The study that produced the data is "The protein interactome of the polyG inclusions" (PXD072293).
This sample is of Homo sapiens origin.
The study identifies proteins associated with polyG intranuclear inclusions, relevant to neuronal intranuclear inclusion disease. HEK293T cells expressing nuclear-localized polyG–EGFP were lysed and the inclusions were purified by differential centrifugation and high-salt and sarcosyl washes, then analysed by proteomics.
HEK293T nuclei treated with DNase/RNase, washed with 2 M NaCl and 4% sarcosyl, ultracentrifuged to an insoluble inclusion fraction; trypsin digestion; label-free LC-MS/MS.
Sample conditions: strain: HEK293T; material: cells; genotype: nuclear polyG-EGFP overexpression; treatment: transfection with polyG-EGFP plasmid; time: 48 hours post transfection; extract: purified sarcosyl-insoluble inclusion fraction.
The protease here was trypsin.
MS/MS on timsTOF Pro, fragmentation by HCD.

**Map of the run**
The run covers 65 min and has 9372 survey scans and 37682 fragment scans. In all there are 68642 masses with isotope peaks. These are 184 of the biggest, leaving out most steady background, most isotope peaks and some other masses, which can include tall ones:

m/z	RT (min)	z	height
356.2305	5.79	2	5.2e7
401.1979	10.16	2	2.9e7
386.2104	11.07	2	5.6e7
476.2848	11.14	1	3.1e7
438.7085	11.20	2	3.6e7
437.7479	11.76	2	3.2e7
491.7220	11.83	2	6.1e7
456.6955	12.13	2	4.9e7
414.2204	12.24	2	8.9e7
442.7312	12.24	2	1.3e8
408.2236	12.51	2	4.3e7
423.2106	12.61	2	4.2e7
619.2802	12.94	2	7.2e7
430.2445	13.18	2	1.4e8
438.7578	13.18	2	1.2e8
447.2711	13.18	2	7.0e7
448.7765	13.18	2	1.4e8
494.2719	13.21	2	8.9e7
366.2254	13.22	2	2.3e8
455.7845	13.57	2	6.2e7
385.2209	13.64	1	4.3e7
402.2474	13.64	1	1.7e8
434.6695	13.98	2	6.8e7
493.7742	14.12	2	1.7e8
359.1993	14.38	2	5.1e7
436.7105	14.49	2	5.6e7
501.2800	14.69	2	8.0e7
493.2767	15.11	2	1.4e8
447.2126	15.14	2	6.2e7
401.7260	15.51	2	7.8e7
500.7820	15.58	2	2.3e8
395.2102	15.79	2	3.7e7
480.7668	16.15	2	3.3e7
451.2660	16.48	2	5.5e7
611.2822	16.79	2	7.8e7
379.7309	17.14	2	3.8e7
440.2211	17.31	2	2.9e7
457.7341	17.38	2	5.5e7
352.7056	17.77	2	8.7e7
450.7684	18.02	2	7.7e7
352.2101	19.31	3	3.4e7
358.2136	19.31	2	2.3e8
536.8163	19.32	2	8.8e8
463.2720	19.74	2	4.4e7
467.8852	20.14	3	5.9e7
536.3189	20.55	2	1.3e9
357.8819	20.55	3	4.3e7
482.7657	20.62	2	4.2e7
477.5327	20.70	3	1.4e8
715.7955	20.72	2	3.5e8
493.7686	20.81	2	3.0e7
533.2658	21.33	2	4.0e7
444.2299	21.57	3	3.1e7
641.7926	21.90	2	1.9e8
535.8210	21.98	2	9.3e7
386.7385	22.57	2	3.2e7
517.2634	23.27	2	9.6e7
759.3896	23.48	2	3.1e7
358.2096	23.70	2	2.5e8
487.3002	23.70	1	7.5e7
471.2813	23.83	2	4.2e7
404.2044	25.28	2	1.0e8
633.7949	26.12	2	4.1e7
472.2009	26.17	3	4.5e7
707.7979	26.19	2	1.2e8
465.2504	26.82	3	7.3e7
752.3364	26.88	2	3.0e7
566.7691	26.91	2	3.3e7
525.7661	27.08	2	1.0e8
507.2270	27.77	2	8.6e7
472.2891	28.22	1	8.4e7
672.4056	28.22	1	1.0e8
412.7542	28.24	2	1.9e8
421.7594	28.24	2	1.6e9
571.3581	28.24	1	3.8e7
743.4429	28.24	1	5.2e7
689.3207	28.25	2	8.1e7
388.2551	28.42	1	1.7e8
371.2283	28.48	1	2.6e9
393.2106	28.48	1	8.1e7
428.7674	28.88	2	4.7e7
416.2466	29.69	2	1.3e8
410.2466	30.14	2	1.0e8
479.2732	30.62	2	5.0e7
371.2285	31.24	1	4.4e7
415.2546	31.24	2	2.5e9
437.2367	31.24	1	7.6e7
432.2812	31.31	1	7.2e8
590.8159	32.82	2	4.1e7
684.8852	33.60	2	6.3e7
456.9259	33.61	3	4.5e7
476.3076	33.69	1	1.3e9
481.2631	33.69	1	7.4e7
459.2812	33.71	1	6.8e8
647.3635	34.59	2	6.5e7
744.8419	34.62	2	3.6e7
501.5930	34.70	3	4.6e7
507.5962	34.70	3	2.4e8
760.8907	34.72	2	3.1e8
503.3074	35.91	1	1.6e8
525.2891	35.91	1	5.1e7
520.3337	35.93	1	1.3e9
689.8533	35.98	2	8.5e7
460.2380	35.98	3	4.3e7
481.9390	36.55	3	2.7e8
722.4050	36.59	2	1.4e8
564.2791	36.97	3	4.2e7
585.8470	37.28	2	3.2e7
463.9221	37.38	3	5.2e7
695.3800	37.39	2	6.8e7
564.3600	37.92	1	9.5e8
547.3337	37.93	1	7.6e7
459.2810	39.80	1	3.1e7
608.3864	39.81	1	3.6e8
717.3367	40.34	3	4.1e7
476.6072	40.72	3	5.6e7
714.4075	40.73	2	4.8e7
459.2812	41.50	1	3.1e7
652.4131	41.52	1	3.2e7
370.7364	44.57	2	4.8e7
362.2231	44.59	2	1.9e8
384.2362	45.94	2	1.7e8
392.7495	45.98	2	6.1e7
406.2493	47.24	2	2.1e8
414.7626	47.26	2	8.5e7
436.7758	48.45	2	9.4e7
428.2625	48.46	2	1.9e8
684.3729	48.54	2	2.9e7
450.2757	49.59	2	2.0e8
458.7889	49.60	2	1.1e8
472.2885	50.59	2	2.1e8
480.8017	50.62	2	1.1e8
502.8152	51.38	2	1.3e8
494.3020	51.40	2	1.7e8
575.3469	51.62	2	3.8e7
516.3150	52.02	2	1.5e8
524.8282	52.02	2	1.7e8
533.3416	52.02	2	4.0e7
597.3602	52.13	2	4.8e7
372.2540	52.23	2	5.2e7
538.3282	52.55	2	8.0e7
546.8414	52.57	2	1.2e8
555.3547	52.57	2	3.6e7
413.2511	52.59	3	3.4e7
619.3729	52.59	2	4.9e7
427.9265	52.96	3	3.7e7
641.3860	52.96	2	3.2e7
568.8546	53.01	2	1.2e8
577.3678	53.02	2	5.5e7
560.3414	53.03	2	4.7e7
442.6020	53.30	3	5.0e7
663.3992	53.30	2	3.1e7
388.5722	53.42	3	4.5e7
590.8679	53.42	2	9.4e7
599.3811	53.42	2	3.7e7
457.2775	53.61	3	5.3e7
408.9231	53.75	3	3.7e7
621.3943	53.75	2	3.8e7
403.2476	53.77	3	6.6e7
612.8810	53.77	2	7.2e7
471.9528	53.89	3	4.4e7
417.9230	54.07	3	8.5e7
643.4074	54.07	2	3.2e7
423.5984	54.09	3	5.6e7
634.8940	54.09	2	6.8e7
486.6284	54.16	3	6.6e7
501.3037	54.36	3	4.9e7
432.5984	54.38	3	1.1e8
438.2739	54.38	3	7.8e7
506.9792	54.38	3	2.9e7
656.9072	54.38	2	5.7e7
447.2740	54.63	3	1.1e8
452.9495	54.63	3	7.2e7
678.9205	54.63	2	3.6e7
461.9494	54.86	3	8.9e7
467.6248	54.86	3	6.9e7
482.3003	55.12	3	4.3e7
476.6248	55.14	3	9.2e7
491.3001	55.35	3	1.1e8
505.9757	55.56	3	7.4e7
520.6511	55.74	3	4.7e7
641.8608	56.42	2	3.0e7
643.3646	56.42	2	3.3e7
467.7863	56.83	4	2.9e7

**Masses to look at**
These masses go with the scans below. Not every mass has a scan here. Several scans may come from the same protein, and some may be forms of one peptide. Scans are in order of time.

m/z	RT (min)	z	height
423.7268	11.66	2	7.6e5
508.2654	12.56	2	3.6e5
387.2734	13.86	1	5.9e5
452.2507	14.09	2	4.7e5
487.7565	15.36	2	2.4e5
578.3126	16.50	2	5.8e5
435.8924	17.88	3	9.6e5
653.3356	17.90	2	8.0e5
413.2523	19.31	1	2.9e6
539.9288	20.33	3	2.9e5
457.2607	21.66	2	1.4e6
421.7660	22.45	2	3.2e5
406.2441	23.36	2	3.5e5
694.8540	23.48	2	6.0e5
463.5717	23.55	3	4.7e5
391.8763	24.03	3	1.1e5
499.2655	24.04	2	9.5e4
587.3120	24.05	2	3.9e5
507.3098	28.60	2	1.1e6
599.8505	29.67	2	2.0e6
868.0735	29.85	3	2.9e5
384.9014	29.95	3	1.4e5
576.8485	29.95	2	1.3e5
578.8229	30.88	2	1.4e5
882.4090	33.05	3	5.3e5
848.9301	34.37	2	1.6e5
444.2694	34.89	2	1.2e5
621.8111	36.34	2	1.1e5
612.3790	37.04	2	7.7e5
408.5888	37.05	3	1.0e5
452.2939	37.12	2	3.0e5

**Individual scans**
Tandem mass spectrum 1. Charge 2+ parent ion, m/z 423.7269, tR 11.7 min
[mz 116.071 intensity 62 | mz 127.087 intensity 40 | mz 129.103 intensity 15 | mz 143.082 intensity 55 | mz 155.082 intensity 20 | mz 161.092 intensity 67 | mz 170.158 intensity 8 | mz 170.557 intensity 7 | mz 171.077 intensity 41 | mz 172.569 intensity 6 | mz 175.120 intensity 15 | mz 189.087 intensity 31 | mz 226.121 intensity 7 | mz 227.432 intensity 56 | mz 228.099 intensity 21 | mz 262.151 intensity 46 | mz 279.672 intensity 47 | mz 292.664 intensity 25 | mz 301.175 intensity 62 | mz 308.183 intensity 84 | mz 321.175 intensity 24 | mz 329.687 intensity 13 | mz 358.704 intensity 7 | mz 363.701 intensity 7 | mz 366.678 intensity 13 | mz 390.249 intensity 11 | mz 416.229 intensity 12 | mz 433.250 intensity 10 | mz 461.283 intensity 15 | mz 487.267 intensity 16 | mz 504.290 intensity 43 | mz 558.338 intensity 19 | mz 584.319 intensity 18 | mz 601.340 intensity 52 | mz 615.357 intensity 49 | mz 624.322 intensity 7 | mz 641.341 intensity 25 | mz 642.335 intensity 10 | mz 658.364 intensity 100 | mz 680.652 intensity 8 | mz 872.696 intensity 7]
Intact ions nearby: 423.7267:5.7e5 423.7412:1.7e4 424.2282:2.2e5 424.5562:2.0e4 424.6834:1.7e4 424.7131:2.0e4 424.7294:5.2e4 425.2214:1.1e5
Identified fragments: 175.120: y1 +R; 262.151: y2 +S; 433.250: y3 +K[Carbamyl]; 504.290: y4 +A; 601.340: y5 +P; 301.175: y5^2; 658.364: y6 +G; 329.687: y6^2; 189.087: b2 +ST; 416.229: y3-NH3; 487.267: y4-NH3; 584.319: y5-NH3; 292.664: y5-NH3^2; 641.341: y6-NH3; 321.175: y6-NH3^2; 171.077: b2-H2O; 228.099: b3-H2O; 161.092: a2; 127.087: int GP-CO; 155.082: int GP; 226.121: int GPA
Top candidate: STGPAK[Carbamyl]SR
Reliability: probable
From: Transcription intermediary factor 1-beta (TRIM28, Q13263)

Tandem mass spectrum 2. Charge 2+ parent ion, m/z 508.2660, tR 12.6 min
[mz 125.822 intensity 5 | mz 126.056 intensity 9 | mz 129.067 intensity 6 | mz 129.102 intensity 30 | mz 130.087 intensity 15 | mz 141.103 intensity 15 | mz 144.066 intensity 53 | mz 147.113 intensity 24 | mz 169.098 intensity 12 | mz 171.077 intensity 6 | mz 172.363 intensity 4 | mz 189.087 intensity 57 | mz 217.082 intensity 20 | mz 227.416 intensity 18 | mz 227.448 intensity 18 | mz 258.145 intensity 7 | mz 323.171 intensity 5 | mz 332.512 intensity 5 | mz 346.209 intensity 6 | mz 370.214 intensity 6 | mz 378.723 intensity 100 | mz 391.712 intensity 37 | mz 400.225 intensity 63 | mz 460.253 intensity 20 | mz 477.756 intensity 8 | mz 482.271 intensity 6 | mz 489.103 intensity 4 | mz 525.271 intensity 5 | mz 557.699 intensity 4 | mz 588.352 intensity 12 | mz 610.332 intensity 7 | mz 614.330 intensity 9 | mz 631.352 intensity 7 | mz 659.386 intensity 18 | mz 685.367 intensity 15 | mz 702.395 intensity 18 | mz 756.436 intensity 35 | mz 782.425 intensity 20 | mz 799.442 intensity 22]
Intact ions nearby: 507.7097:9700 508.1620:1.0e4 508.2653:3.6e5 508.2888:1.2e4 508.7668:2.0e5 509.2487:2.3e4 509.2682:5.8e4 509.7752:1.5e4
Identified fragments: 147.113: y1 +K; 346.209: y3 +AQ; 460.253: y4 +N; 631.352: y5 +K[Carbamyl]; 702.395: y6 +A; 799.442: y7 +P; 400.225: y7^2; 217.082: b2 +DT; 129.102: y1-H2O; 130.087: y1-NH3; 258.145: y2-NH3; 614.330: y5-NH3; 685.367: y6-NH3; 782.425: y7-NH3; 391.712: y7-NH3^2; 189.087: a2; 141.103: int PA-CO; 169.098: int PA
Top candidate: DTPAK[Carbamyl]NAQK
Reliability: probable
From: Nucleophosmin (NPM1, P06748)

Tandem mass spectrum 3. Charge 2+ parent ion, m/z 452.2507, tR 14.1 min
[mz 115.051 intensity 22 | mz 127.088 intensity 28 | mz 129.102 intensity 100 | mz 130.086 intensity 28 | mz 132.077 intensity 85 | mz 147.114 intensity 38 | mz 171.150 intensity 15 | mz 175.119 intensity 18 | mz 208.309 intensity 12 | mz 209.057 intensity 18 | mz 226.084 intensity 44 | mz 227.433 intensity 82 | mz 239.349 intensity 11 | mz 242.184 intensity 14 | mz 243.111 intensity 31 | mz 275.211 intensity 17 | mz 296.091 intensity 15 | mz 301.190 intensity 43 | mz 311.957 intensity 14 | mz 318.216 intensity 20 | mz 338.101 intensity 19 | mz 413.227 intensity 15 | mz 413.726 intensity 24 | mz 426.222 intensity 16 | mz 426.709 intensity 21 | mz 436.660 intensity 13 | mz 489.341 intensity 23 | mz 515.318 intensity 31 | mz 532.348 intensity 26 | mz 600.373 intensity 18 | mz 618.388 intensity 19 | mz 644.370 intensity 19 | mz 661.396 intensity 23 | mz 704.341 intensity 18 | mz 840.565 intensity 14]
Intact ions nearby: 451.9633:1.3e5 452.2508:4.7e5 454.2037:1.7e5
Identified fragments: 147.114: y1 +K; 318.216: y2 +K[Carbamyl]; 532.348: y4 +TI; 661.396: y5 +E; 243.111: b2 +NQ; 129.102: y1-H2O; 130.086: y1-NH3; 301.190: y2-NH3; 515.318: y4-NH3; 644.370: y5-NH3; 226.084: b2-NH3
Top candidate: NQETIK[Carbamyl]K
Reliability: probable
From: ATP-dependent RNA helicase DDX50 (DDX50, Q9BQ39)

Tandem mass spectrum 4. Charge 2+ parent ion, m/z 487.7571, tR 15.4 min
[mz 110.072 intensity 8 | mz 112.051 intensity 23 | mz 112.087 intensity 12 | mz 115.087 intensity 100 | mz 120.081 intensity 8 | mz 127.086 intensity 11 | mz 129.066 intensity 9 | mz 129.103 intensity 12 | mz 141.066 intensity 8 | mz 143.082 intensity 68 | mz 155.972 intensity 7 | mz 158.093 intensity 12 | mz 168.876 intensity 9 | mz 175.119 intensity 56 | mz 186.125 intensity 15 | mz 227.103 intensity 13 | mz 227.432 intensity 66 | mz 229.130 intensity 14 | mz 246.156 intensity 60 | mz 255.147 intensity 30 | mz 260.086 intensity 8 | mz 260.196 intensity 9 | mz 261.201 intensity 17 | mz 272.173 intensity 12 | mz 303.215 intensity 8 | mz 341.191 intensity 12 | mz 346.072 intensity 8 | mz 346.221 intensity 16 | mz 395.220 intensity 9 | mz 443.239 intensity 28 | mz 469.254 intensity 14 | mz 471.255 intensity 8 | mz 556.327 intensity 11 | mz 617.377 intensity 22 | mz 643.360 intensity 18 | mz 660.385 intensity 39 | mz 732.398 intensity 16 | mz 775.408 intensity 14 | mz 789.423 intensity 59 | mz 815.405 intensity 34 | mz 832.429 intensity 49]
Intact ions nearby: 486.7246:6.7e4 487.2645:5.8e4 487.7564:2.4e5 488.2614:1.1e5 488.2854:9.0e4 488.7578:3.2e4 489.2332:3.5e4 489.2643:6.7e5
Identified fragments: 175.119: y1 +R; 346.221: y2 +K[Carbamyl]; 660.385: y5 +SNL; 775.408: y6 +D; 832.429: y7 +G; 143.082: b2 +AA; 158.093: y1-NH3; 556.327: y4-NH3; 643.360: y5-NH3; 815.405: y7-NH3; 443.239: y8-H2O^2; 115.087: a2; 129.066: int AG; 260.086: int GDS; 112.087: R-NH3 immonium
Top candidate: AAGDSNLK[Carbamyl]R
Reliability: probable
From: Aldehyde dehydrogenase X, mitochondrial (ALDH1B1, P30837)

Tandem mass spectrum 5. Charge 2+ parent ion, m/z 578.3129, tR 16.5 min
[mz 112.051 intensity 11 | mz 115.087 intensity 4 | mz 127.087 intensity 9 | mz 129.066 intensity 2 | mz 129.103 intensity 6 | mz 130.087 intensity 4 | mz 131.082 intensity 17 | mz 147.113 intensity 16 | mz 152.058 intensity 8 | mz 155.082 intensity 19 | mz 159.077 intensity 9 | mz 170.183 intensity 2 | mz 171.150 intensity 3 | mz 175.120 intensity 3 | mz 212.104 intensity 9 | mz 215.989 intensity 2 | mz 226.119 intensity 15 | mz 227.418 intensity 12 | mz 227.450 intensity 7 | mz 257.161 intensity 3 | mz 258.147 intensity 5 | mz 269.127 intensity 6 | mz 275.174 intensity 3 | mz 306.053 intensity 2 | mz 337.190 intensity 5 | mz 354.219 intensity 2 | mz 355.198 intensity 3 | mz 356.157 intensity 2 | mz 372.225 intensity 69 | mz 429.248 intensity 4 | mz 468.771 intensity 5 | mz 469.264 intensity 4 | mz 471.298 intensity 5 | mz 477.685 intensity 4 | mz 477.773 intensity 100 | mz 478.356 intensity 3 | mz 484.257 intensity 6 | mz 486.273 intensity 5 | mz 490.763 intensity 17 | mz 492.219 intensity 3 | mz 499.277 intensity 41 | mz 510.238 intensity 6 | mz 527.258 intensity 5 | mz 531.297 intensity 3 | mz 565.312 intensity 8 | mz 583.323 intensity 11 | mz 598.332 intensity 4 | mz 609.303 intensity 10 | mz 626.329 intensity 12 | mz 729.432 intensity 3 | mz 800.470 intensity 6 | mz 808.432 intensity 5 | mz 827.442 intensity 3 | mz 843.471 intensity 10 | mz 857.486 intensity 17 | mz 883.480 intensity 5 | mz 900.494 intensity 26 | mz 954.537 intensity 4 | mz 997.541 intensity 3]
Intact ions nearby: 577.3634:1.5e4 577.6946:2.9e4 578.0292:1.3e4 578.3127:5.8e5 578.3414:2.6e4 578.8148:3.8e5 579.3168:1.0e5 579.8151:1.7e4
Identified fragments: 147.113: y1 +K; 275.174: y2 +Q; 372.225: y3 +P; 471.298: y4 +V; 729.432: y6 +SK[Carbamyl]; 843.471: y8 +GG; 900.494: y9 +G; 997.541: y10 +P; 499.277: y10^2; 159.077: b2 +SA; 129.103: y1-H2O; 130.087: y1-NH3; 257.161: y2-H2O; 258.147: y2-NH3; 355.198: y3-NH3; 490.763: y10-NH3^2; 131.082: a2; 212.104: int PGG; 226.119: int APG; 269.127: int PGGG; 356.157: int PGGGS; 527.258: int PGGGSK[Carbamyl]
Top candidate: SAPGGGSK[Carbamyl]VPQK
Reliability: likely
Competing matches: [Carbamyl]-SAPGGGSKVPQK, unlikely
Positional isomers that this scan does not fully resolve.
From: Nucleophosmin (NPM1, P06748)

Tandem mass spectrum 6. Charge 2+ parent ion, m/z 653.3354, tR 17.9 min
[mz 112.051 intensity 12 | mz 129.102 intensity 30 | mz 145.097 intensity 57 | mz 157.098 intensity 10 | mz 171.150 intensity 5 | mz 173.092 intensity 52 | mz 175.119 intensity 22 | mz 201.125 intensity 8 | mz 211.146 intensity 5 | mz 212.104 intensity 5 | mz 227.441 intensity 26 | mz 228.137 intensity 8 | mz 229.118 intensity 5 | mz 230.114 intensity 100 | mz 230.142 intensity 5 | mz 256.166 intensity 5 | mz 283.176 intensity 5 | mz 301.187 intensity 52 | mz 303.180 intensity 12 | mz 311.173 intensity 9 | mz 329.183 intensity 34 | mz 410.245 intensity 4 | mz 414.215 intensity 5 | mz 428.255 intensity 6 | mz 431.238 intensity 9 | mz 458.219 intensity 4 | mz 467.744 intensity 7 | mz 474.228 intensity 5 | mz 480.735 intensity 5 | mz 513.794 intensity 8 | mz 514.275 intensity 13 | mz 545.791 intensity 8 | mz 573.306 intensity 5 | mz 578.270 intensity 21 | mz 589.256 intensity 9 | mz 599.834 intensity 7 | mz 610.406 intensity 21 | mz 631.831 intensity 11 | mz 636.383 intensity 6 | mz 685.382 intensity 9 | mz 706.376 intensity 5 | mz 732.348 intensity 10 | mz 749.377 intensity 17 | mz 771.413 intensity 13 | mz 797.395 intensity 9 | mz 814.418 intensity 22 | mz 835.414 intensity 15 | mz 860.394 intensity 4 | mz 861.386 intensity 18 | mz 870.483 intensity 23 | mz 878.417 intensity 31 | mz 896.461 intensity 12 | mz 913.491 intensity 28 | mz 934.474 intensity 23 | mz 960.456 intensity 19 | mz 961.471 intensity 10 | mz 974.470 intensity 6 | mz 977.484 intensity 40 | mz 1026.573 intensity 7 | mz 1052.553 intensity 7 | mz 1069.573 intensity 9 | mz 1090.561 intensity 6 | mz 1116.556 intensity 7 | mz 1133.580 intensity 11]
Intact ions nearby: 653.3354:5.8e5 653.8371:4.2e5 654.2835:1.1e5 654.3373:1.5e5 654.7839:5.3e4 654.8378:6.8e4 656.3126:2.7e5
Identified fragments: 175.119: y1 +R; 303.180: y2 +Q; 431.238: y3 +Q; 578.270: y4 +M[Oxidation]; 749.377: y5 +K[Carbamyl]; 878.417: y6 +E; 977.484: y7 +V; 1133.580: y9 +GV; 173.092: b2 +TA; 230.114: b3 +G; 329.183: b4 +V; 428.255: b5 +V; 414.215: y3-NH3; 514.275: y4-CH4SO; 732.348: y5-NH3; 814.418: y6-CH4SO; 860.394: y6-H2O; 861.386: y6-NH3; 913.491: y7-CH4SO; 960.456: y7-NH3; 480.735: y7-NH3^2; 1069.573: y9-CH4SO; 1116.556: y9-NH3; 212.104: b3-H2O; 311.173: b4-H2O; 410.245: b5-H2O; 145.097: a2; 301.187: a4; 129.102: int GV-CO; 157.098: int GV; 201.125: int VE-CO; 228.137: int AGV; 229.118: int VE; 256.166: int GVV
Top candidate: TAGVVEK[Carbamyl]M[Oxidation]QQR
Reliability: probable
From: Surfeit locus protein 6 (SURF6, O75683)

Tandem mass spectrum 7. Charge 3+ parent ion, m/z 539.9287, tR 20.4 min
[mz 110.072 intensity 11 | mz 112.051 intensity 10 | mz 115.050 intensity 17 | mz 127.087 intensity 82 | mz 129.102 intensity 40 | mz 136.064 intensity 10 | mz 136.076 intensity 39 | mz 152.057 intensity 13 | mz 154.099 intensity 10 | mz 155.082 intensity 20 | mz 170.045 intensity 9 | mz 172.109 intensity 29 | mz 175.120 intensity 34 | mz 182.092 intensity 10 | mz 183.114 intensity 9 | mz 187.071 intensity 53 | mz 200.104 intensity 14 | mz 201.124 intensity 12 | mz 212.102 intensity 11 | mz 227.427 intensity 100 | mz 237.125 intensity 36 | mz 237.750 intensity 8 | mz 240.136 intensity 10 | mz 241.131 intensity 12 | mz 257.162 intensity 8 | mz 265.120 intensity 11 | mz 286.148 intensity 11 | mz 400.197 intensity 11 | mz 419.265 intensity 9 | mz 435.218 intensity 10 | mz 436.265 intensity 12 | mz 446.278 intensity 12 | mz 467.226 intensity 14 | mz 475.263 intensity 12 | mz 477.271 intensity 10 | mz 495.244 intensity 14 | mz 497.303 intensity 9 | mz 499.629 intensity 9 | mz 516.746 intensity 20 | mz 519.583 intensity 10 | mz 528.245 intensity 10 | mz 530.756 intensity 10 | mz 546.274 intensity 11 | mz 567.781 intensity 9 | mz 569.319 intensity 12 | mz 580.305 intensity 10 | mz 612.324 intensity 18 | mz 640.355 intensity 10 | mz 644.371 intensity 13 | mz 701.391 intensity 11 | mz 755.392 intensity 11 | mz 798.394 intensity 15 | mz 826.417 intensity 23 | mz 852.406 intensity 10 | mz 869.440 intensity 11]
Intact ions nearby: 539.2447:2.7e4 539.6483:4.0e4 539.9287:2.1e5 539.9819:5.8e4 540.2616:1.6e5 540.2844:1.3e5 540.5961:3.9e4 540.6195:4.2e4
Identified fragments: 175.120: y1 +R; 475.263: y3 +K[Carbamyl]E; 612.324: y4 +H; 798.394: y6 +DA; 435.218: y7^2 +A; 516.746: y8^2 +Y; 200.104: b2 +QA; 286.148: y2-H2O; 852.406: y7-NH3; 182.092: b2-H2O; 467.226: b5-H2O; 172.109: a2; 110.072: H immonium; 136.076: Y immonium
Top candidate: QAGEVTYADAHK[Carbamyl]ER
Reliability: probable
From: Serine/arginine-rich splicing factor 6 (SRSF6, Q13247)

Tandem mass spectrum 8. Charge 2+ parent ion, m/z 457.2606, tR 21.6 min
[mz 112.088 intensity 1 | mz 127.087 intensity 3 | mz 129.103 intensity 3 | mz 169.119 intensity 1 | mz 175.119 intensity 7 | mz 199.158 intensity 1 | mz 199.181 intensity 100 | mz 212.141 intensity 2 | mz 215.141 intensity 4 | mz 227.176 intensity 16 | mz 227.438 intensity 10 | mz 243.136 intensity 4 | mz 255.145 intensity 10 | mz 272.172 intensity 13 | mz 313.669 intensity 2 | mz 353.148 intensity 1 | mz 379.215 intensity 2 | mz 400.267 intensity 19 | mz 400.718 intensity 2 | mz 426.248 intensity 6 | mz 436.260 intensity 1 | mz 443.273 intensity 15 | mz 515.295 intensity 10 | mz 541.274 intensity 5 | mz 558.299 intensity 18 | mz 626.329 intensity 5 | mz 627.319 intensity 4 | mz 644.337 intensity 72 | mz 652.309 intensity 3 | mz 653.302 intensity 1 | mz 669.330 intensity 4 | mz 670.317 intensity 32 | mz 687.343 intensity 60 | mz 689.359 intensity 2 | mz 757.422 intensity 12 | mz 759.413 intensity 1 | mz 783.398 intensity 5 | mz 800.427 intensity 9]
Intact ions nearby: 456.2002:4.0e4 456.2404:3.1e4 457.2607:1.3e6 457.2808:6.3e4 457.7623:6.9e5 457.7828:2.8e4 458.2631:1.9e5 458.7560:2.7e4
Identified fragments: 175.119: y1 +R; 272.172: y2 +P; 443.273: y3 +K[Carbamyl]; 558.299: y4 +D; 687.343: y5 +E; 800.427: y6 +I; 400.718: y6^2; 227.176: b2 +LI; 255.145: y2-NH3; 426.248: y3-NH3; 541.274: y4-NH3; 669.330: y5-H2O; 670.317: y5-NH3; 783.398: y6-NH3; 199.181: a2; 215.141: int IE-CO; 243.136: int IE; 112.088: R-NH3 immonium
Top candidate: LIEDK[Carbamyl]PR
Reliability: probable
From: Serine/arginine-rich splicing factor 6 (SRSF6, Q13247)

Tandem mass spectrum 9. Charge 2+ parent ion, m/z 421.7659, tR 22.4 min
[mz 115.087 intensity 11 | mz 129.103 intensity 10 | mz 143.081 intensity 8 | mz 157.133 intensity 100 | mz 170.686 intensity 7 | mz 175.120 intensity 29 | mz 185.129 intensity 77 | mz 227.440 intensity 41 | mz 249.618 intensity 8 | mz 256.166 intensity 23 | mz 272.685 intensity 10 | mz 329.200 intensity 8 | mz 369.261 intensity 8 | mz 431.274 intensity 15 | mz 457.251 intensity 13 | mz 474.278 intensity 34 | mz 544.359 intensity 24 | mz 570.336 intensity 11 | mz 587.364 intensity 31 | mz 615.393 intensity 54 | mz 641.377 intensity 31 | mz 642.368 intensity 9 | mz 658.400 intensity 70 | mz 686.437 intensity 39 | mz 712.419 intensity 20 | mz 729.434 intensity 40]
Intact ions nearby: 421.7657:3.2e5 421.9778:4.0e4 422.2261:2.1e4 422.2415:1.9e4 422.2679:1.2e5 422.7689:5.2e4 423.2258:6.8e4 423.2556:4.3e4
Identified fragments: 175.120: y1 +R; 474.278: y3 +QK[Carbamyl]; 587.364: y4 +L; 658.400: y5 +A; 729.434: y6 +A; 185.129: b2 +LA; 256.166: b3 +A; 457.251: y3-NH3; 570.336: y4-NH3; 641.377: y5-NH3; 157.133: a2; 115.087: int AA-CO; 143.081: int AA
Top candidate: LAALQK[Carbamyl]R
Reliability: probable
From: Cell division cycle 5-like protein (CDC5L, Q99459)

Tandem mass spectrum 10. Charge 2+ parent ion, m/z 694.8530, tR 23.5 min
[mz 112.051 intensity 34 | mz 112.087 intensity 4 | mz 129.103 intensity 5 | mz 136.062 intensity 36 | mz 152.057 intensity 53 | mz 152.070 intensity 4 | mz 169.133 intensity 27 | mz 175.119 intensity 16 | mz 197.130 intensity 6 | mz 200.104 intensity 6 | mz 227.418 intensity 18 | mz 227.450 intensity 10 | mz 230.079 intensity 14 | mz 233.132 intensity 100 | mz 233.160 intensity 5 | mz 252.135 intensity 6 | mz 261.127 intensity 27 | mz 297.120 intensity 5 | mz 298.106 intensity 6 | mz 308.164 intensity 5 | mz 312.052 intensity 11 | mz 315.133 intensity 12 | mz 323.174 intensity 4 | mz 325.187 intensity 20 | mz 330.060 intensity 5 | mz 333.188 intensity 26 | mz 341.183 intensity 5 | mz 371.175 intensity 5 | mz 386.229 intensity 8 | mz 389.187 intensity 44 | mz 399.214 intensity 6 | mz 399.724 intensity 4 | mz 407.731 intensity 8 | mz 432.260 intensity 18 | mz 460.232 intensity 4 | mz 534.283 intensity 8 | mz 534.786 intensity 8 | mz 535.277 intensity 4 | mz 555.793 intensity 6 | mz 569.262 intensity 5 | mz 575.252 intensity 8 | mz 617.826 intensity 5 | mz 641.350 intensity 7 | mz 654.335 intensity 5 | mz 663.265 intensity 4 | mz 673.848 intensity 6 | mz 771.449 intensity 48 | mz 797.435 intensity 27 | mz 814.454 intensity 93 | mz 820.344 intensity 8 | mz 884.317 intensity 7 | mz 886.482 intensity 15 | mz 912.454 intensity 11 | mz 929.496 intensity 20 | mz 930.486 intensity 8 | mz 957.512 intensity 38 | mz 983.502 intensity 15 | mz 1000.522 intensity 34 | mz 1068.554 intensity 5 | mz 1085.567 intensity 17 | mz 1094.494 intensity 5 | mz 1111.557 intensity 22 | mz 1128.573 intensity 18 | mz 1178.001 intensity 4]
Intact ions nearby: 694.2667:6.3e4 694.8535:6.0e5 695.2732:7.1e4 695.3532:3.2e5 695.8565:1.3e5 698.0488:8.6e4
Identified fragments: 175.119: y1 +R; 333.188: y3 +SA; 432.260: y4 +V; 814.454: y7 +PNK[Carbamyl]; 407.731: y7^2; 1000.522: y9 +AD; 1128.573: y10 +Q; 261.127: b2 +M[Oxidation]L; 389.187: b3 +Q; 575.252: b5 +AD; 797.435: y7-NH3; 399.214: y7-NH3^2; 912.454: y8-NH3; 983.502: y9-NH3; 1111.557: y10-NH3; 555.793: y10-H2O^2; 197.130: b2-CH4SO; 325.187: b3-CH4SO; 371.175: b3-H2O; 233.132: a2; 200.104: int QA; 315.133: int QAD; 112.087: R-NH3 immonium
Top candidate: M[Oxidation]LQADPNK[Carbamyl]VSAR
Reliability: probable
From: RNA-splicing ligase RtcB homolog (RTCB, Q9Y3I0)

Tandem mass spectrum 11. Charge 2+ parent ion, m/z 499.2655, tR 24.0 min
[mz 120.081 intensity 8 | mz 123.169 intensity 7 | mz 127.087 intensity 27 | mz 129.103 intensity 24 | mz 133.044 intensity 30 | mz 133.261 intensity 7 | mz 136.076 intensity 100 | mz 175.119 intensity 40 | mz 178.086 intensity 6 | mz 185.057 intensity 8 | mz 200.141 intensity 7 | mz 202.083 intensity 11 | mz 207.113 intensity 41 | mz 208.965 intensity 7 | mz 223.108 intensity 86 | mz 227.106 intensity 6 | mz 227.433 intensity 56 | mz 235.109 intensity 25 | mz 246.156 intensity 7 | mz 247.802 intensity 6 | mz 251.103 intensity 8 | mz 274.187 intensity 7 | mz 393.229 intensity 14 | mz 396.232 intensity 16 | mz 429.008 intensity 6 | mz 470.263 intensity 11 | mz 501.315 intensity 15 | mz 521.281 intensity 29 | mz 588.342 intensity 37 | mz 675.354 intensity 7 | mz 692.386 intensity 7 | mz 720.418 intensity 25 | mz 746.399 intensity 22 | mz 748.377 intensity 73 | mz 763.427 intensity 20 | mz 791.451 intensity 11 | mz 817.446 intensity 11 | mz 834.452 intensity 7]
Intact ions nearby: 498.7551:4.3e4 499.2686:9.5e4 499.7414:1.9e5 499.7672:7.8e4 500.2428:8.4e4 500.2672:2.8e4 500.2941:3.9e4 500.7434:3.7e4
Identified fragments: 175.119: y1 +R; 246.156: y2 +A; 393.229: y3 +F; 521.281: y4 +Q; 692.386: y5 +K[Carbamyl]; 763.427: y6 +A; 834.452: y7 +A; 235.109: b2 +YA; 675.354: y5-NH3; 746.399: y6-NH3; 817.446: y7-NH3; 207.113: a2; 120.081: F immonium; 136.076: Y immonium
Top candidate: YAAK[Carbamyl]QFAR
Reliability: probable
From: Large ribosomal subunit protein mL64 (GADD45GIP1, Q8TAE8)

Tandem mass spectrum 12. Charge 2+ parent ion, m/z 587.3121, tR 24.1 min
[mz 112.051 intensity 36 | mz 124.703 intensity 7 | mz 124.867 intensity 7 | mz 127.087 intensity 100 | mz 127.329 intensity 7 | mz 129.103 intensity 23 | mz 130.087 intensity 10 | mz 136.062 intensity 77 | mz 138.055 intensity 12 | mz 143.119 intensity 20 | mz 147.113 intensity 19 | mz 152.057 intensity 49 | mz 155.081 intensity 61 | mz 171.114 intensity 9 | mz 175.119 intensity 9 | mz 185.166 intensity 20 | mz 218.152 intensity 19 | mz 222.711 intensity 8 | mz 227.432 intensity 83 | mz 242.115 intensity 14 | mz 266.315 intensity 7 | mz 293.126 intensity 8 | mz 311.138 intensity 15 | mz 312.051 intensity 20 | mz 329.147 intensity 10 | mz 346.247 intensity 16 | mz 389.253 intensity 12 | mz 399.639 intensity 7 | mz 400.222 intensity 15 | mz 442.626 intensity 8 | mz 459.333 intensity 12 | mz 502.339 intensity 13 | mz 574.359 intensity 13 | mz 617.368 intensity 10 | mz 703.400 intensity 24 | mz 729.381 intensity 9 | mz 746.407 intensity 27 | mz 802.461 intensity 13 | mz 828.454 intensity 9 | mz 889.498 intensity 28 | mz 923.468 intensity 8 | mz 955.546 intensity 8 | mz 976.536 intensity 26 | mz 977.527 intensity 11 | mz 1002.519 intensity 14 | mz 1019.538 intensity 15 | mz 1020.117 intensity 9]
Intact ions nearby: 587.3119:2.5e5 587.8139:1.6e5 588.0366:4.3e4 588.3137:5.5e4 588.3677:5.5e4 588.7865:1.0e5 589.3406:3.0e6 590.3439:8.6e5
Identified fragments: 147.113: y1 +K; 218.152: y2 +A; 389.253: y3 +K[Carbamyl]; 502.339: y4 +I; 617.368: y5 +D; 746.407: y6 +E; 1019.538: y9 +SSV; 155.081: b2 +GP; 242.115: b3 +S; 329.147: b4 +S; 129.103: y1-H2O; 130.087: y1-NH3; 729.381: y6-NH3; 828.454: y7-NH3; 1002.519: y9-NH3; 311.138: b4-H2O; 127.087: a2; 400.222: int DIK[Carbamyl]
Top candidate: GPSSVEDIK[Carbamyl]AK
Reliability: probable
From: Nucleophosmin (NPM1, P06748)

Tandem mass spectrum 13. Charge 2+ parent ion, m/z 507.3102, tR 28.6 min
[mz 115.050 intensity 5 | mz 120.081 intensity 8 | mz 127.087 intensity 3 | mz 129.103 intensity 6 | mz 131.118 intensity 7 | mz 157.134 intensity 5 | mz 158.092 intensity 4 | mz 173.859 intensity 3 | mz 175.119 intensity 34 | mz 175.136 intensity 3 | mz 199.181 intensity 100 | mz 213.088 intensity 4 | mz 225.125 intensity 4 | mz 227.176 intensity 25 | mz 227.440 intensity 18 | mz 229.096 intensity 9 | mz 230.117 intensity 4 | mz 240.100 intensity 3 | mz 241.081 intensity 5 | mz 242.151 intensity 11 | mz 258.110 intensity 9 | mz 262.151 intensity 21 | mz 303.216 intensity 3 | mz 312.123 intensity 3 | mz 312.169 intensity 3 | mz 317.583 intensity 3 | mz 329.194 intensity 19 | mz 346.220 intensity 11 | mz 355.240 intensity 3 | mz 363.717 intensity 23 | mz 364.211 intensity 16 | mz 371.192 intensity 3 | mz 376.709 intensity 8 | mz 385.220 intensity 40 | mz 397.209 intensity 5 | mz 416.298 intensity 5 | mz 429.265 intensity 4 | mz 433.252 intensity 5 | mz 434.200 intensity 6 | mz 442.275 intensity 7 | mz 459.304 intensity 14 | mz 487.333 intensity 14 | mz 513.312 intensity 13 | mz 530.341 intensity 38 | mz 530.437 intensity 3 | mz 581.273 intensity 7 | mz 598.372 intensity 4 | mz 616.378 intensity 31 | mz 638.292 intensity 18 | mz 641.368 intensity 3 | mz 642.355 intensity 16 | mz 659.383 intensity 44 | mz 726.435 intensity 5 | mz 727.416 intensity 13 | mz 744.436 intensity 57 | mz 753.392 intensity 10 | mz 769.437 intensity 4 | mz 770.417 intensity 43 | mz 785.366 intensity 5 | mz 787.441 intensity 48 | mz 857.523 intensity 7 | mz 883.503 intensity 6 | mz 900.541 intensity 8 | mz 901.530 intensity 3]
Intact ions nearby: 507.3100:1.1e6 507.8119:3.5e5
Identified fragments: 175.119: y1 +R; 346.220: y2 +K[Carbamyl]; 459.304: y3 +L; 530.341: y4 +A; 659.383: y5 +E; 787.441: y6 +Q; 227.176: b2 +LL; 158.092: y1-NH3; 329.194: y2-NH3; 442.275: y3-NH3; 513.312: y4-NH3; 641.368: y5-H2O; 642.355: y5-NH3; 769.437: y6-H2O; 770.417: y6-NH3; 385.220: y6-H2O^2; 883.503: y7-NH3; 199.181: a2; 240.100: int QE-H2O; 242.151: int LQ; 258.110: int QE; 371.192: int LQE
Top candidate: LLQEALK[Carbamyl]R
Reliability: probable
From: Surfeit locus protein 6 (SURF6, O75683)

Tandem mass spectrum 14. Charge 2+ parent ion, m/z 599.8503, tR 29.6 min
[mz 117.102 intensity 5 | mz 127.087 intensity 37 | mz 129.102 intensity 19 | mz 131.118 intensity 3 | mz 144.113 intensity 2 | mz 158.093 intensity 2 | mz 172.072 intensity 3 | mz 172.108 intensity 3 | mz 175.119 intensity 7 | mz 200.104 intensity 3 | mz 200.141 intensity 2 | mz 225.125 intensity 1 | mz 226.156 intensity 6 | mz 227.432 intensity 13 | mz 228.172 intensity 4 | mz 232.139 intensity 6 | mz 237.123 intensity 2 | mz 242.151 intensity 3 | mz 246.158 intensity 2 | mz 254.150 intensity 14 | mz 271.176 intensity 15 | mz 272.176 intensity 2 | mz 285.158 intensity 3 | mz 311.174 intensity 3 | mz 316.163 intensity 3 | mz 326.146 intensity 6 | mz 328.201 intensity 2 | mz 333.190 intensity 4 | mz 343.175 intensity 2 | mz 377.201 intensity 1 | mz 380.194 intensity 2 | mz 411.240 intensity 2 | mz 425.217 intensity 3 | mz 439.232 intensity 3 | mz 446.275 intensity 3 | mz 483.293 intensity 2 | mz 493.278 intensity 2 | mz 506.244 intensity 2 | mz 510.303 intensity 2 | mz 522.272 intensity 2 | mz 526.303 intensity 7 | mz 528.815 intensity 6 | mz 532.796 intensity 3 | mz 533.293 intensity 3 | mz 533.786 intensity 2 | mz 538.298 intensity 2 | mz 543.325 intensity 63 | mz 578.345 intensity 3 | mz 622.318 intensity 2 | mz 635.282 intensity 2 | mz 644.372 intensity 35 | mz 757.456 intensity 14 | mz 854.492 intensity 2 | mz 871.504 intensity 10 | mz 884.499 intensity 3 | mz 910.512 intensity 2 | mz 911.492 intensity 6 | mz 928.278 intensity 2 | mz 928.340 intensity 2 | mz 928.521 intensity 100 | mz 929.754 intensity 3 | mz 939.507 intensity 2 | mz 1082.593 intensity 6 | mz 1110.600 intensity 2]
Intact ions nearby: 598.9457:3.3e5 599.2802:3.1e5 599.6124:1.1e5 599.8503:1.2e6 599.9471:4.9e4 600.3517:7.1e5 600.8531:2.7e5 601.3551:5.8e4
Identified fragments: 175.119: y1 +R; 232.139: y2 +G; 333.190: y3 +T; 446.275: y4 +L; 543.325: y5 +P; 644.372: y6 +T; 757.456: y7 +L; 871.504: y8 +N; 928.521: y9 +G; 271.176: b2 +VK[Carbamyl]; 328.201: b3 +G; 158.093: y1-NH3; 316.163: y3-NH3; 526.303: y5-NH3; 910.512: y9-H2O; 911.492: y9-NH3; 1082.593: y10-NH3; 254.150: b2-NH3; 311.174: b3-NH3; 425.217: b4-NH3; 538.298: b5-NH3; 172.072: int GN; 285.158: int GNL; 343.175: int K[Carbamyl]GN
Top candidate: VK[Carbamyl]GNLTPLTGR
Reliability: probable
From: Surfeit locus protein 6 (SURF6, O75683)

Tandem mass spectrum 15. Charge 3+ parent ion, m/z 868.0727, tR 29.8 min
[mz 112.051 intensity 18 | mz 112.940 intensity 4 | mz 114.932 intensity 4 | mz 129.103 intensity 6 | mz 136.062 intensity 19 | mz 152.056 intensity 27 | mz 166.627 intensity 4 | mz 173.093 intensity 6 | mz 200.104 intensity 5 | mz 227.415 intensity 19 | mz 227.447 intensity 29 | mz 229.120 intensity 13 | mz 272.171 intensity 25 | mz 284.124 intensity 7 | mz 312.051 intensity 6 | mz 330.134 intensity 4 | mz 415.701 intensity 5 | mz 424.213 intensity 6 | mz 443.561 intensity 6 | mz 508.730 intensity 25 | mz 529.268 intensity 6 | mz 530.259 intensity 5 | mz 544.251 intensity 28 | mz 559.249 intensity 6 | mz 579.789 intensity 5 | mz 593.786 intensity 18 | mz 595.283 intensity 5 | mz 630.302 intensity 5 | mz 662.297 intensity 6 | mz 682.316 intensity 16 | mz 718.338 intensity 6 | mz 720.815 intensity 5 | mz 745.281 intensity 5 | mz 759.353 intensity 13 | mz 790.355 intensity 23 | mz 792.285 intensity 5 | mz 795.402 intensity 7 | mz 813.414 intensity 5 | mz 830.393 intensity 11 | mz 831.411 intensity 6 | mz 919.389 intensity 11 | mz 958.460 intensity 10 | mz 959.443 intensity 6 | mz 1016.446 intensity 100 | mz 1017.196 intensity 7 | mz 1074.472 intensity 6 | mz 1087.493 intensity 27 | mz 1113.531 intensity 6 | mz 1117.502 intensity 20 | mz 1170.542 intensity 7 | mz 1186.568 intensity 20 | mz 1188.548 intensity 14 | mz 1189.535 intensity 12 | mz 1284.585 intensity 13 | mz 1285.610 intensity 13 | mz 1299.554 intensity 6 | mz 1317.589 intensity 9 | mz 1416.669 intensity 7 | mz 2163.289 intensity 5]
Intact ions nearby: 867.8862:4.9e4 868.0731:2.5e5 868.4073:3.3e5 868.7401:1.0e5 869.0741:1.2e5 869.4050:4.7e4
Identified fragments: 272.171: y2 +PR; 662.297: y5 +C[Carbamidomethyl]TE; 790.355: y7 +GA; 919.389: y8 +E; 1016.446: y9 +P; 508.730: y9^2; 1117.502: y10 +T; 559.249: y10^2; 1188.548: y11 +A; 1317.589: y12 +E; 1416.669: y13 +V; 529.268: b5; 630.302: b6 +T; 759.353: b7 +E; 830.393: b8 +A; 415.701: b8^2; 958.460: b9 +Q; 1087.493: b10 +E; 544.251: b10^2; 1186.568: b11 +V; 593.786: b11^2; 1285.610: b12 +V; 1170.542: y11-H2O; 1299.554: y12-H2O; 173.093: int AT; 200.104: int AQ; 229.120: int EV; 284.124: int PEG
Top candidate: KAEEATEAQEVVEATPEGAC[Carbamidomethyl]TEPR
Reliability: confident
From: Surfeit locus protein 6 (SURF6, O75683)

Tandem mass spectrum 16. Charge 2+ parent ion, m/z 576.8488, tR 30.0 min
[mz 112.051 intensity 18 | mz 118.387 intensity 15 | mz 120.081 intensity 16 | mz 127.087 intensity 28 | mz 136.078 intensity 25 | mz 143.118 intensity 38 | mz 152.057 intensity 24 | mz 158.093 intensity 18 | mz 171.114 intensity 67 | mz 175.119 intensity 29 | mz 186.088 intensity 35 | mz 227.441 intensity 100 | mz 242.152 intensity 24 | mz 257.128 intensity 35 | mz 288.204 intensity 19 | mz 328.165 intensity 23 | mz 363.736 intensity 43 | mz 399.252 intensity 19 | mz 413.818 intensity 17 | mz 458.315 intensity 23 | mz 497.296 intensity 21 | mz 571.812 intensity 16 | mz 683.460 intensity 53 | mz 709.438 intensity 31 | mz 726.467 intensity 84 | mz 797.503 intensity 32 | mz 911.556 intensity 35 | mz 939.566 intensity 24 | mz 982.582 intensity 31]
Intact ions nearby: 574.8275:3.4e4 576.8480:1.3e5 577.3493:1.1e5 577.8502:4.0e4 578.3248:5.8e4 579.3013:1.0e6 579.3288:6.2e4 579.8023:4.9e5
Identified fragments: 175.119: y1 +R; 288.204: y2 +L; 458.315: y4 +GI; 726.467: y6 +PK[Carbamyl]; 363.736: y6^2; 797.503: y7 +A; 399.252: y7^2; 911.556: y8 +N; 982.582: y9 +A; 171.114: b2 +VA; 242.152: b3 +A; 158.093: y1-NH3; 709.438: y6-NH3; 143.118: a2; 186.088: int AN; 257.128: int AAN; 328.165: int AANA
Top candidate: VAANAPK[Carbamyl]GILR
Reliability: probable
From: Clathrin heavy chain 1 (CLTC, Q00610)

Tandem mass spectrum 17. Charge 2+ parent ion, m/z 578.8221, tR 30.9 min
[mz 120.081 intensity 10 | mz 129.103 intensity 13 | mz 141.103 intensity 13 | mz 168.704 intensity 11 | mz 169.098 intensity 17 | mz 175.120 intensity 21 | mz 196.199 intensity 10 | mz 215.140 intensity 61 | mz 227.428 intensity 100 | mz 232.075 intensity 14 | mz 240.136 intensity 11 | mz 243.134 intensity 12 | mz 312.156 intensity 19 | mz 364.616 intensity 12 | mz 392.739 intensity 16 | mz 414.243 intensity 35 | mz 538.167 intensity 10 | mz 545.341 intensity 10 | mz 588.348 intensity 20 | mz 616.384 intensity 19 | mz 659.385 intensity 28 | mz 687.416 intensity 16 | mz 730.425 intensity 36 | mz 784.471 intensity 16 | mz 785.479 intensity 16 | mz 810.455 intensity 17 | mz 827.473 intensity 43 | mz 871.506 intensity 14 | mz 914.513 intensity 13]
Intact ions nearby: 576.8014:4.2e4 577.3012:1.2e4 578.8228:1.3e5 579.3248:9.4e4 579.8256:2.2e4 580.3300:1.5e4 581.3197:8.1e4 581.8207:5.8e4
Identified fragments: 175.120: y1 +R; 588.348: y4 +LEK[Carbamyl]; 659.385: y5 +A; 730.425: y6 +A; 827.473: y7 +P; 414.243: y7^2; 914.513: y8 +S; 243.134: b2 +EL; 810.455: y7-NH3; 312.156: b3-H2O; 215.140: a2; 141.103: int PA-CO; 169.098: int PA; 240.136: int PAA
Top candidate: ELSPAALEK[Carbamyl]R
Reliability: probable
From: Surfeit locus protein 6 (SURF6, O75683)

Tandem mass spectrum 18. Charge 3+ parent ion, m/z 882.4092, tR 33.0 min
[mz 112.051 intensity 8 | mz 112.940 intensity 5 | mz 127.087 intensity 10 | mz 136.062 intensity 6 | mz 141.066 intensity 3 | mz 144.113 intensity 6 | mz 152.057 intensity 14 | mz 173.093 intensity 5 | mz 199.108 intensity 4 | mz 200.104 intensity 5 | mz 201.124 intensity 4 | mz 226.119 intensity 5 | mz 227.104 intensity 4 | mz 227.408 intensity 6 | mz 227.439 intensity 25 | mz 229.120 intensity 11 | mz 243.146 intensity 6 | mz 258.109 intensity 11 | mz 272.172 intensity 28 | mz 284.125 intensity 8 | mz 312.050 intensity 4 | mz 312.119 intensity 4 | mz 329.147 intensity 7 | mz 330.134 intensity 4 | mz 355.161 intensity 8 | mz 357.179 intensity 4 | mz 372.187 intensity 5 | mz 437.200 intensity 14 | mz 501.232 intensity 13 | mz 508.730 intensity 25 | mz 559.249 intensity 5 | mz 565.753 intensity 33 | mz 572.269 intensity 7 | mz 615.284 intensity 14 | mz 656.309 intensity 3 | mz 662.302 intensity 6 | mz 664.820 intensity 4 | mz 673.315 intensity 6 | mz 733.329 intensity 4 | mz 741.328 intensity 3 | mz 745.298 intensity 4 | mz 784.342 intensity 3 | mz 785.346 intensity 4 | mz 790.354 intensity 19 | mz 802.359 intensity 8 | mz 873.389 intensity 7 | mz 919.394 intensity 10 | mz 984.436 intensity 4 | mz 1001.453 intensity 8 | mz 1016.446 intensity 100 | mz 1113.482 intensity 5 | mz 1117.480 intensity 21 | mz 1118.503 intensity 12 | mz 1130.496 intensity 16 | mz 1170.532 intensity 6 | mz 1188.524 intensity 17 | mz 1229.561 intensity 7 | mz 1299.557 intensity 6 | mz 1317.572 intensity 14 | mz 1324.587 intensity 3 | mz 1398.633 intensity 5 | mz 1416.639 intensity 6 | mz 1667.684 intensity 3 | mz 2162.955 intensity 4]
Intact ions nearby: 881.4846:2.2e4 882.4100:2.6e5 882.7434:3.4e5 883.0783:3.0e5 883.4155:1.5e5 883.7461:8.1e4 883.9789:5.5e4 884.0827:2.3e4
Relative to scan 15, the neutral mass is about 43.01 Da heavier. Shared peaks include scan 15's y8, y9, y9^2, y10, y10^2, y11, y12 and y13. Shifted by that mass, divided by the ion's charge: that scan's b5 to 572.269, b6 to 673.315, b7 to 802.359, b8 to 873.389, b8^2 to 437.200.
Identified fragments: 272.172: y2 +PR; 662.302: y5 +C[Carbamidomethyl]TE; 733.329: y6 +A; 790.354: y7 +G; 919.394: y8 +E; 1016.446: y9 +P; 508.730: y9^2; 1117.480: y10 +T; 559.249: y10^2; 1188.524: y11 +A; 1317.572: y12 +E; 1416.639: y13 +V; 243.146: b2 +[Carbamyl]-KA; 372.187: b3 +E; 501.232: b4 +E; 572.269: b5 +A; 673.315: b6 +T; 802.359: b7 +E; 873.389: b8 +A; 437.200: b8^2; 1001.453: b9 +Q; 1130.496: b10 +E; 565.753: b10^2; 1229.561: b11 +V; 615.284: b11^2; 664.820: b12^2 +V; 1170.532: y11-H2O; 1299.557: y12-H2O; 1398.633: y13-H2O; 226.119: b2-NH3; 355.161: b3-NH3; 784.342: b7-H2O; 984.436: b9-NH3; 1113.482: b10-NH3; 656.309: b12-NH3^2; 144.113: a1; 173.093: int AT; 199.108: int TP; 200.104: int AQ; 201.124: int EV-CO; 227.104: int PE; 229.120: int EV; 258.109: int QE; 284.125: int PEG; 329.147: int EAQ; 357.179: int QEV
Top candidate: [Carbamyl]-KAEEATEAQEVVEATPEGAC[Carbamidomethyl]TEPR
Reliability: likely
Competing matches: K[Carbamyl]AEEATEAQEVVEATPEGAC[Carbamidomethyl]TEPR, unlikely
Positional isomers that this scan does not fully resolve.
From: Surfeit locus protein 6 (SURF6, O75683)

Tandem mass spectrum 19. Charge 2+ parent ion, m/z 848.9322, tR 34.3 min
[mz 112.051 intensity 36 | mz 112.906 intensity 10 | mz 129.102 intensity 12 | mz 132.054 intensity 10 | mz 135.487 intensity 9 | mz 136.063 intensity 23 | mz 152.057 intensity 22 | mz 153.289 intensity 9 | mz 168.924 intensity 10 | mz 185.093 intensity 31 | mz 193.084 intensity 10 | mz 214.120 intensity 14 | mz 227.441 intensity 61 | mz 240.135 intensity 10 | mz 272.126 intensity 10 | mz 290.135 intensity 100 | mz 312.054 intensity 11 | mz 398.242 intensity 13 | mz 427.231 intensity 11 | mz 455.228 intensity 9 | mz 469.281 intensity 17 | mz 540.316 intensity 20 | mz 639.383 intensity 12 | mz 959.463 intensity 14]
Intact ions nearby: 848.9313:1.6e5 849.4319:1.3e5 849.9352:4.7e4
Identified fragments: 193.084: y2 +SS; 290.135: y3 +P; 214.120: b3 +AAA; 398.242: b5 +LA; 469.281: b6 +A; 540.316: b7 +A; 639.383: b8 +V; 272.126: y3-H2O; 185.093: int PS; 240.135: int PAA; 455.228: int PAASGA
Top candidate: AAALAAAVAQDPAASGAPSS
Reliability: probable
From: Large ribosomal subunit protein mL64 (GADD45GIP1, Q8TAE8)

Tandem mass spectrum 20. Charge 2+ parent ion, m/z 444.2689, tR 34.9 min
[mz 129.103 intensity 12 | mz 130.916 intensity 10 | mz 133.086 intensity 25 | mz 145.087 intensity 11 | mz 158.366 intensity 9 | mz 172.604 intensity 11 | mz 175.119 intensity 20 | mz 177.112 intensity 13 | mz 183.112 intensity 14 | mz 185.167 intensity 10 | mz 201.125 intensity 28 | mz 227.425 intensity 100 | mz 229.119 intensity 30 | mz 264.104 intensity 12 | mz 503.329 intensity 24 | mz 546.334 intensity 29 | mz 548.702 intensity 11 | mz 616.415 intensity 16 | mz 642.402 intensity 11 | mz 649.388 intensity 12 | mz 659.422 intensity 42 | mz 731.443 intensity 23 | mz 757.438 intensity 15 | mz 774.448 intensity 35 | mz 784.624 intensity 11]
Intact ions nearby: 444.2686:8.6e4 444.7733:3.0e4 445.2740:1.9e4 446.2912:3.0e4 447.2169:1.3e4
Identified fragments: 175.119: y1 +R; 546.334: y4 +SK[Carbamyl]L; 659.422: y5 +L; 774.448: y6 +D; 229.119: b2 +LD; 642.402: y5-NH3; 201.125: a2
Top candidate: LDLSK[Carbamyl]LR
Reliability: probable
From: ATP-dependent RNA helicase DDX50 (DDX50, Q9BQ39)

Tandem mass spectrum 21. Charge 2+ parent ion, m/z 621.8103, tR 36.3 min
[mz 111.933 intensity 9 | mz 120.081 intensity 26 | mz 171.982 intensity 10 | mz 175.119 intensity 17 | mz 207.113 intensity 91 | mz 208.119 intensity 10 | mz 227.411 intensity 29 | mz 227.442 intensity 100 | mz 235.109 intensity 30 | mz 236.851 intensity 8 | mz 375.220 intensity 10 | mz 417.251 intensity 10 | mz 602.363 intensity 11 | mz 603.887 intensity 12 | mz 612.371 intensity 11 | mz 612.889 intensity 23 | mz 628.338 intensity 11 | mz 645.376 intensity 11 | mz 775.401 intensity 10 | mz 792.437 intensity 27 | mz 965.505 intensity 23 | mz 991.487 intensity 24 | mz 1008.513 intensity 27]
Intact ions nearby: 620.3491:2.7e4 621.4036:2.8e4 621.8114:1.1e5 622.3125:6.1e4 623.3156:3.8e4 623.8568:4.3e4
Identified fragments: 175.119: y1 +R; 417.251: y3 +LE; 645.376: y5 +GK[Carbamyl]; 792.437: y6 +F; 1008.513: y8 +SE; 235.109: b2 +SF; 628.338: y5-NH3; 775.401: y6-NH3; 991.487: y8-NH3; 207.113: a2; 120.081: F immonium; 208.119: a2 M+1
Top candidate: SFSEFGK[Carbamyl]LER
Reliability: probable
From: Heterogeneous nuclear ribonucleoprotein R (HNRNPR, O43390)

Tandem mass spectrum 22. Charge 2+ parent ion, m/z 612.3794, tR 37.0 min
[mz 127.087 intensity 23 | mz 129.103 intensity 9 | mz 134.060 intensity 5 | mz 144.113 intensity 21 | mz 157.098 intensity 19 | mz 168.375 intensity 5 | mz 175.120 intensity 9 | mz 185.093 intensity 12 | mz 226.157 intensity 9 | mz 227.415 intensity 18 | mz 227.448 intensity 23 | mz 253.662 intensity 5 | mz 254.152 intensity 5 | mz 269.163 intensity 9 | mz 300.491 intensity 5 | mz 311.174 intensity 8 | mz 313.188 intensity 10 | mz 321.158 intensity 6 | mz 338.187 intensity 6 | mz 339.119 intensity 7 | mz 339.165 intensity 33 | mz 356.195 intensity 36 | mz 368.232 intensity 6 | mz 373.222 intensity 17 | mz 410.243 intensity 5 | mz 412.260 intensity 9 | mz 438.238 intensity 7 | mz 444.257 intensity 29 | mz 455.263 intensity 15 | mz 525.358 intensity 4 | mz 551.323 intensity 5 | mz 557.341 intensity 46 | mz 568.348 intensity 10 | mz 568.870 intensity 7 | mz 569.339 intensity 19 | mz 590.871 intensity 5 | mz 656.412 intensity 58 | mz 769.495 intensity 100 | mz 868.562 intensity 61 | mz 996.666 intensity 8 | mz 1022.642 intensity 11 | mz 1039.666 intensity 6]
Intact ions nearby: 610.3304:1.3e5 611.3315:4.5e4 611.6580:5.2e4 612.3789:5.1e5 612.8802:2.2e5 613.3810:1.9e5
Identified fragments: 175.120: y1 +R; 373.222: y3 +PT; 444.257: y4 +A; 557.341: y5 +L; 656.412: y6 +V; 769.495: y7 +L; 868.562: y8 +V; 1039.666: y9 +K[Carbamyl]; 185.093: b2 +SP; 356.195: b3 +K[Carbamyl]; 455.263: b4 +V; 568.348: b5 +L; 1022.642: y9-NH3; 338.187: b3-H2O; 339.165: b3-NH3; 438.238: b4-NH3; 551.323: b5-NH3; 157.098: a2; 269.163: int PK[Carbamyl]; 368.232: int PK[Carbamyl]V
Top candidate: SPK[Carbamyl]VLVLAPTR
Reliability: probable
From: ATP-dependent RNA helicase DDX50 (DDX50, Q9BQ39)

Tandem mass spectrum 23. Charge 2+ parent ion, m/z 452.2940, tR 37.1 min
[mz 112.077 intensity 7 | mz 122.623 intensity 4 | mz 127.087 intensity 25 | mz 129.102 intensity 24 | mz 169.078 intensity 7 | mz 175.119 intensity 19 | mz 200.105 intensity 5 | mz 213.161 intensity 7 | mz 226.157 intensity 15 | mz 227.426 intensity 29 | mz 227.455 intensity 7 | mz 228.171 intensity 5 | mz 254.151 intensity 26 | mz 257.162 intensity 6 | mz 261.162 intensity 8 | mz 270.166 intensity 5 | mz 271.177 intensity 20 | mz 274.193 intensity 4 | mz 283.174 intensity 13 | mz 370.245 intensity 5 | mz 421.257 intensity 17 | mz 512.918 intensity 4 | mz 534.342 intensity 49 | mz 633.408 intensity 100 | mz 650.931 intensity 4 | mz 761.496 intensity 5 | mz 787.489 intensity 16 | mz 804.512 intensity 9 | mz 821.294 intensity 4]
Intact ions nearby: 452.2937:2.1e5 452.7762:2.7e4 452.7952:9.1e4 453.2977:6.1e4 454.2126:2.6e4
Identified fragments: 175.119: y1 +R; 421.257: y3 +FV; 534.342: y4 +L; 633.408: y5 +V; 804.512: y6 +K[Carbamyl]; 271.177: b2 +VK[Carbamyl]; 370.245: b3 +V; 257.162: y2-NH3; 787.489: y6-NH3; 254.151: b2-NH3; 213.161: int VL; 261.162: int LF
Top candidate: VK[Carbamyl]VLFVR
Reliability: probable
From: Heterogeneous nuclear ribonucleoprotein R (HNRNPR, O43390) (or a close relative)

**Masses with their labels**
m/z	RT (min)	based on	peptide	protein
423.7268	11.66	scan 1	STGPAK[Carbamyl]SR	TRIM28
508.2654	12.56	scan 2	DTPAK[Carbamyl]NAQK	NPM1
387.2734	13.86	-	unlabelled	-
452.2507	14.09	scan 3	NQETIK[Carbamyl]K	DDX50
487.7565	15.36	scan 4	AAGDSNLK[Carbamyl]R	ALDH1B1
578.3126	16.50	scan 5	SAPGGGSK[Carbamyl]VPQK (site uncertain)	NPM1
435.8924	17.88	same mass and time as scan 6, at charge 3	TAGVVEK[Carbamyl]M[Oxidation]QQR	SURF6
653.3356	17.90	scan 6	TAGVVEK[Carbamyl]M[Oxidation]QQR	SURF6
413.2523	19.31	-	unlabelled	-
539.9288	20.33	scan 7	QAGEVTYADAHK[Carbamyl]ER	SRSF6
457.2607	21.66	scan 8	LIEDK[Carbamyl]PR	SRSF6
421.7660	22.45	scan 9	LAALQK[Carbamyl]R	CDC5L
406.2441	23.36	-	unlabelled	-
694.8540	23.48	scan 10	M[Oxidation]LQADPNK[Carbamyl]VSAR	RTCB
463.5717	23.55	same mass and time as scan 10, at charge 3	M[Oxidation]LQADPNK[Carbamyl]VSAR	RTCB
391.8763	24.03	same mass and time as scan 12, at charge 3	GPSSVEDIK[Carbamyl]AK	NPM1
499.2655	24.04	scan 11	YAAK[Carbamyl]QFAR	GADD45GIP1
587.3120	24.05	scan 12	GPSSVEDIK[Carbamyl]AK	NPM1
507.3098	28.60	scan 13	LLQEALK[Carbamyl]R	SURF6
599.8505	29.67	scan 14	VK[Carbamyl]GNLTPLTGR	SURF6
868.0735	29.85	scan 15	KAEEATEAQEVVEATPEGAC[Carbamidomethyl]TEPR	SURF6
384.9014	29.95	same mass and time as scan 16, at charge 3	VAANAPK[Carbamyl]GILR	CLTC
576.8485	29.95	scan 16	VAANAPK[Carbamyl]GILR	CLTC
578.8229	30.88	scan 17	ELSPAALEK[Carbamyl]R	SURF6
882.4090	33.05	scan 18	[Carbamyl]-KAEEATEAQEVVEATPEGAC[Carbamidomethyl]TEPR (site uncertain)	SURF6
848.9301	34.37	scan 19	AAALAAAVAQDPAASGAPSS	GADD45GIP1
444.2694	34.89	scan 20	LDLSK[Carbamyl]LR	DDX50
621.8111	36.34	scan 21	SFSEFGK[Carbamyl]LER	HNRNPR
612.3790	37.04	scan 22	SPK[Carbamyl]VLVLAPTR	DDX50
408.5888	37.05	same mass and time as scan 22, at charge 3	SPK[Carbamyl]VLVLAPTR	DDX50
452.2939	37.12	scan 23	VK[Carbamyl]VLFVR	HNRNPR (or a close relative)

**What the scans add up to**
- Scans 2, 5 and 12: 3 peptides of Nucleophosmin (NPM1, P06748). These scans cover residues 143-154, 198-206 and 240-250 of its 294 residues.
- Scans 3, 20 and 22: 3 peptides of ATP-dependent RNA helicase DDX50 (DDX50, Q9BQ39). These scans cover residues 202-208, 211-221 and 279-285 of its 737 residues.
- Scans 6, 13, 14, 15, 17 and 18: 5 peptides of Surfeit locus protein 6 (SURF6, O75683). These scans cover residues 136-145, 170-193, 224-234, 288-295 and 311-321 of its 361 residues.
- Scans 7 and 8: 2 peptides of Serine/arginine-rich splicing factor 6 (SRSF6, Q13247). These scans cover residues 132-145 and 178-184 of its 344 residues.
- Scans 11 and 19: 2 peptides of Large ribosomal subunit protein mL64 (GADD45GIP1, Q8TAE8). These scans cover residues 56-63 and 203-222 of its 222 residues.
- Scans 21 and 23: 2 peptides of Heterogeneous nuclear ribonucleoprotein R (HNRNPR, O43390). These scans cover residues 340-346 and 360-369 of its 633 residues. 1 of the peptides could also come from a close relative.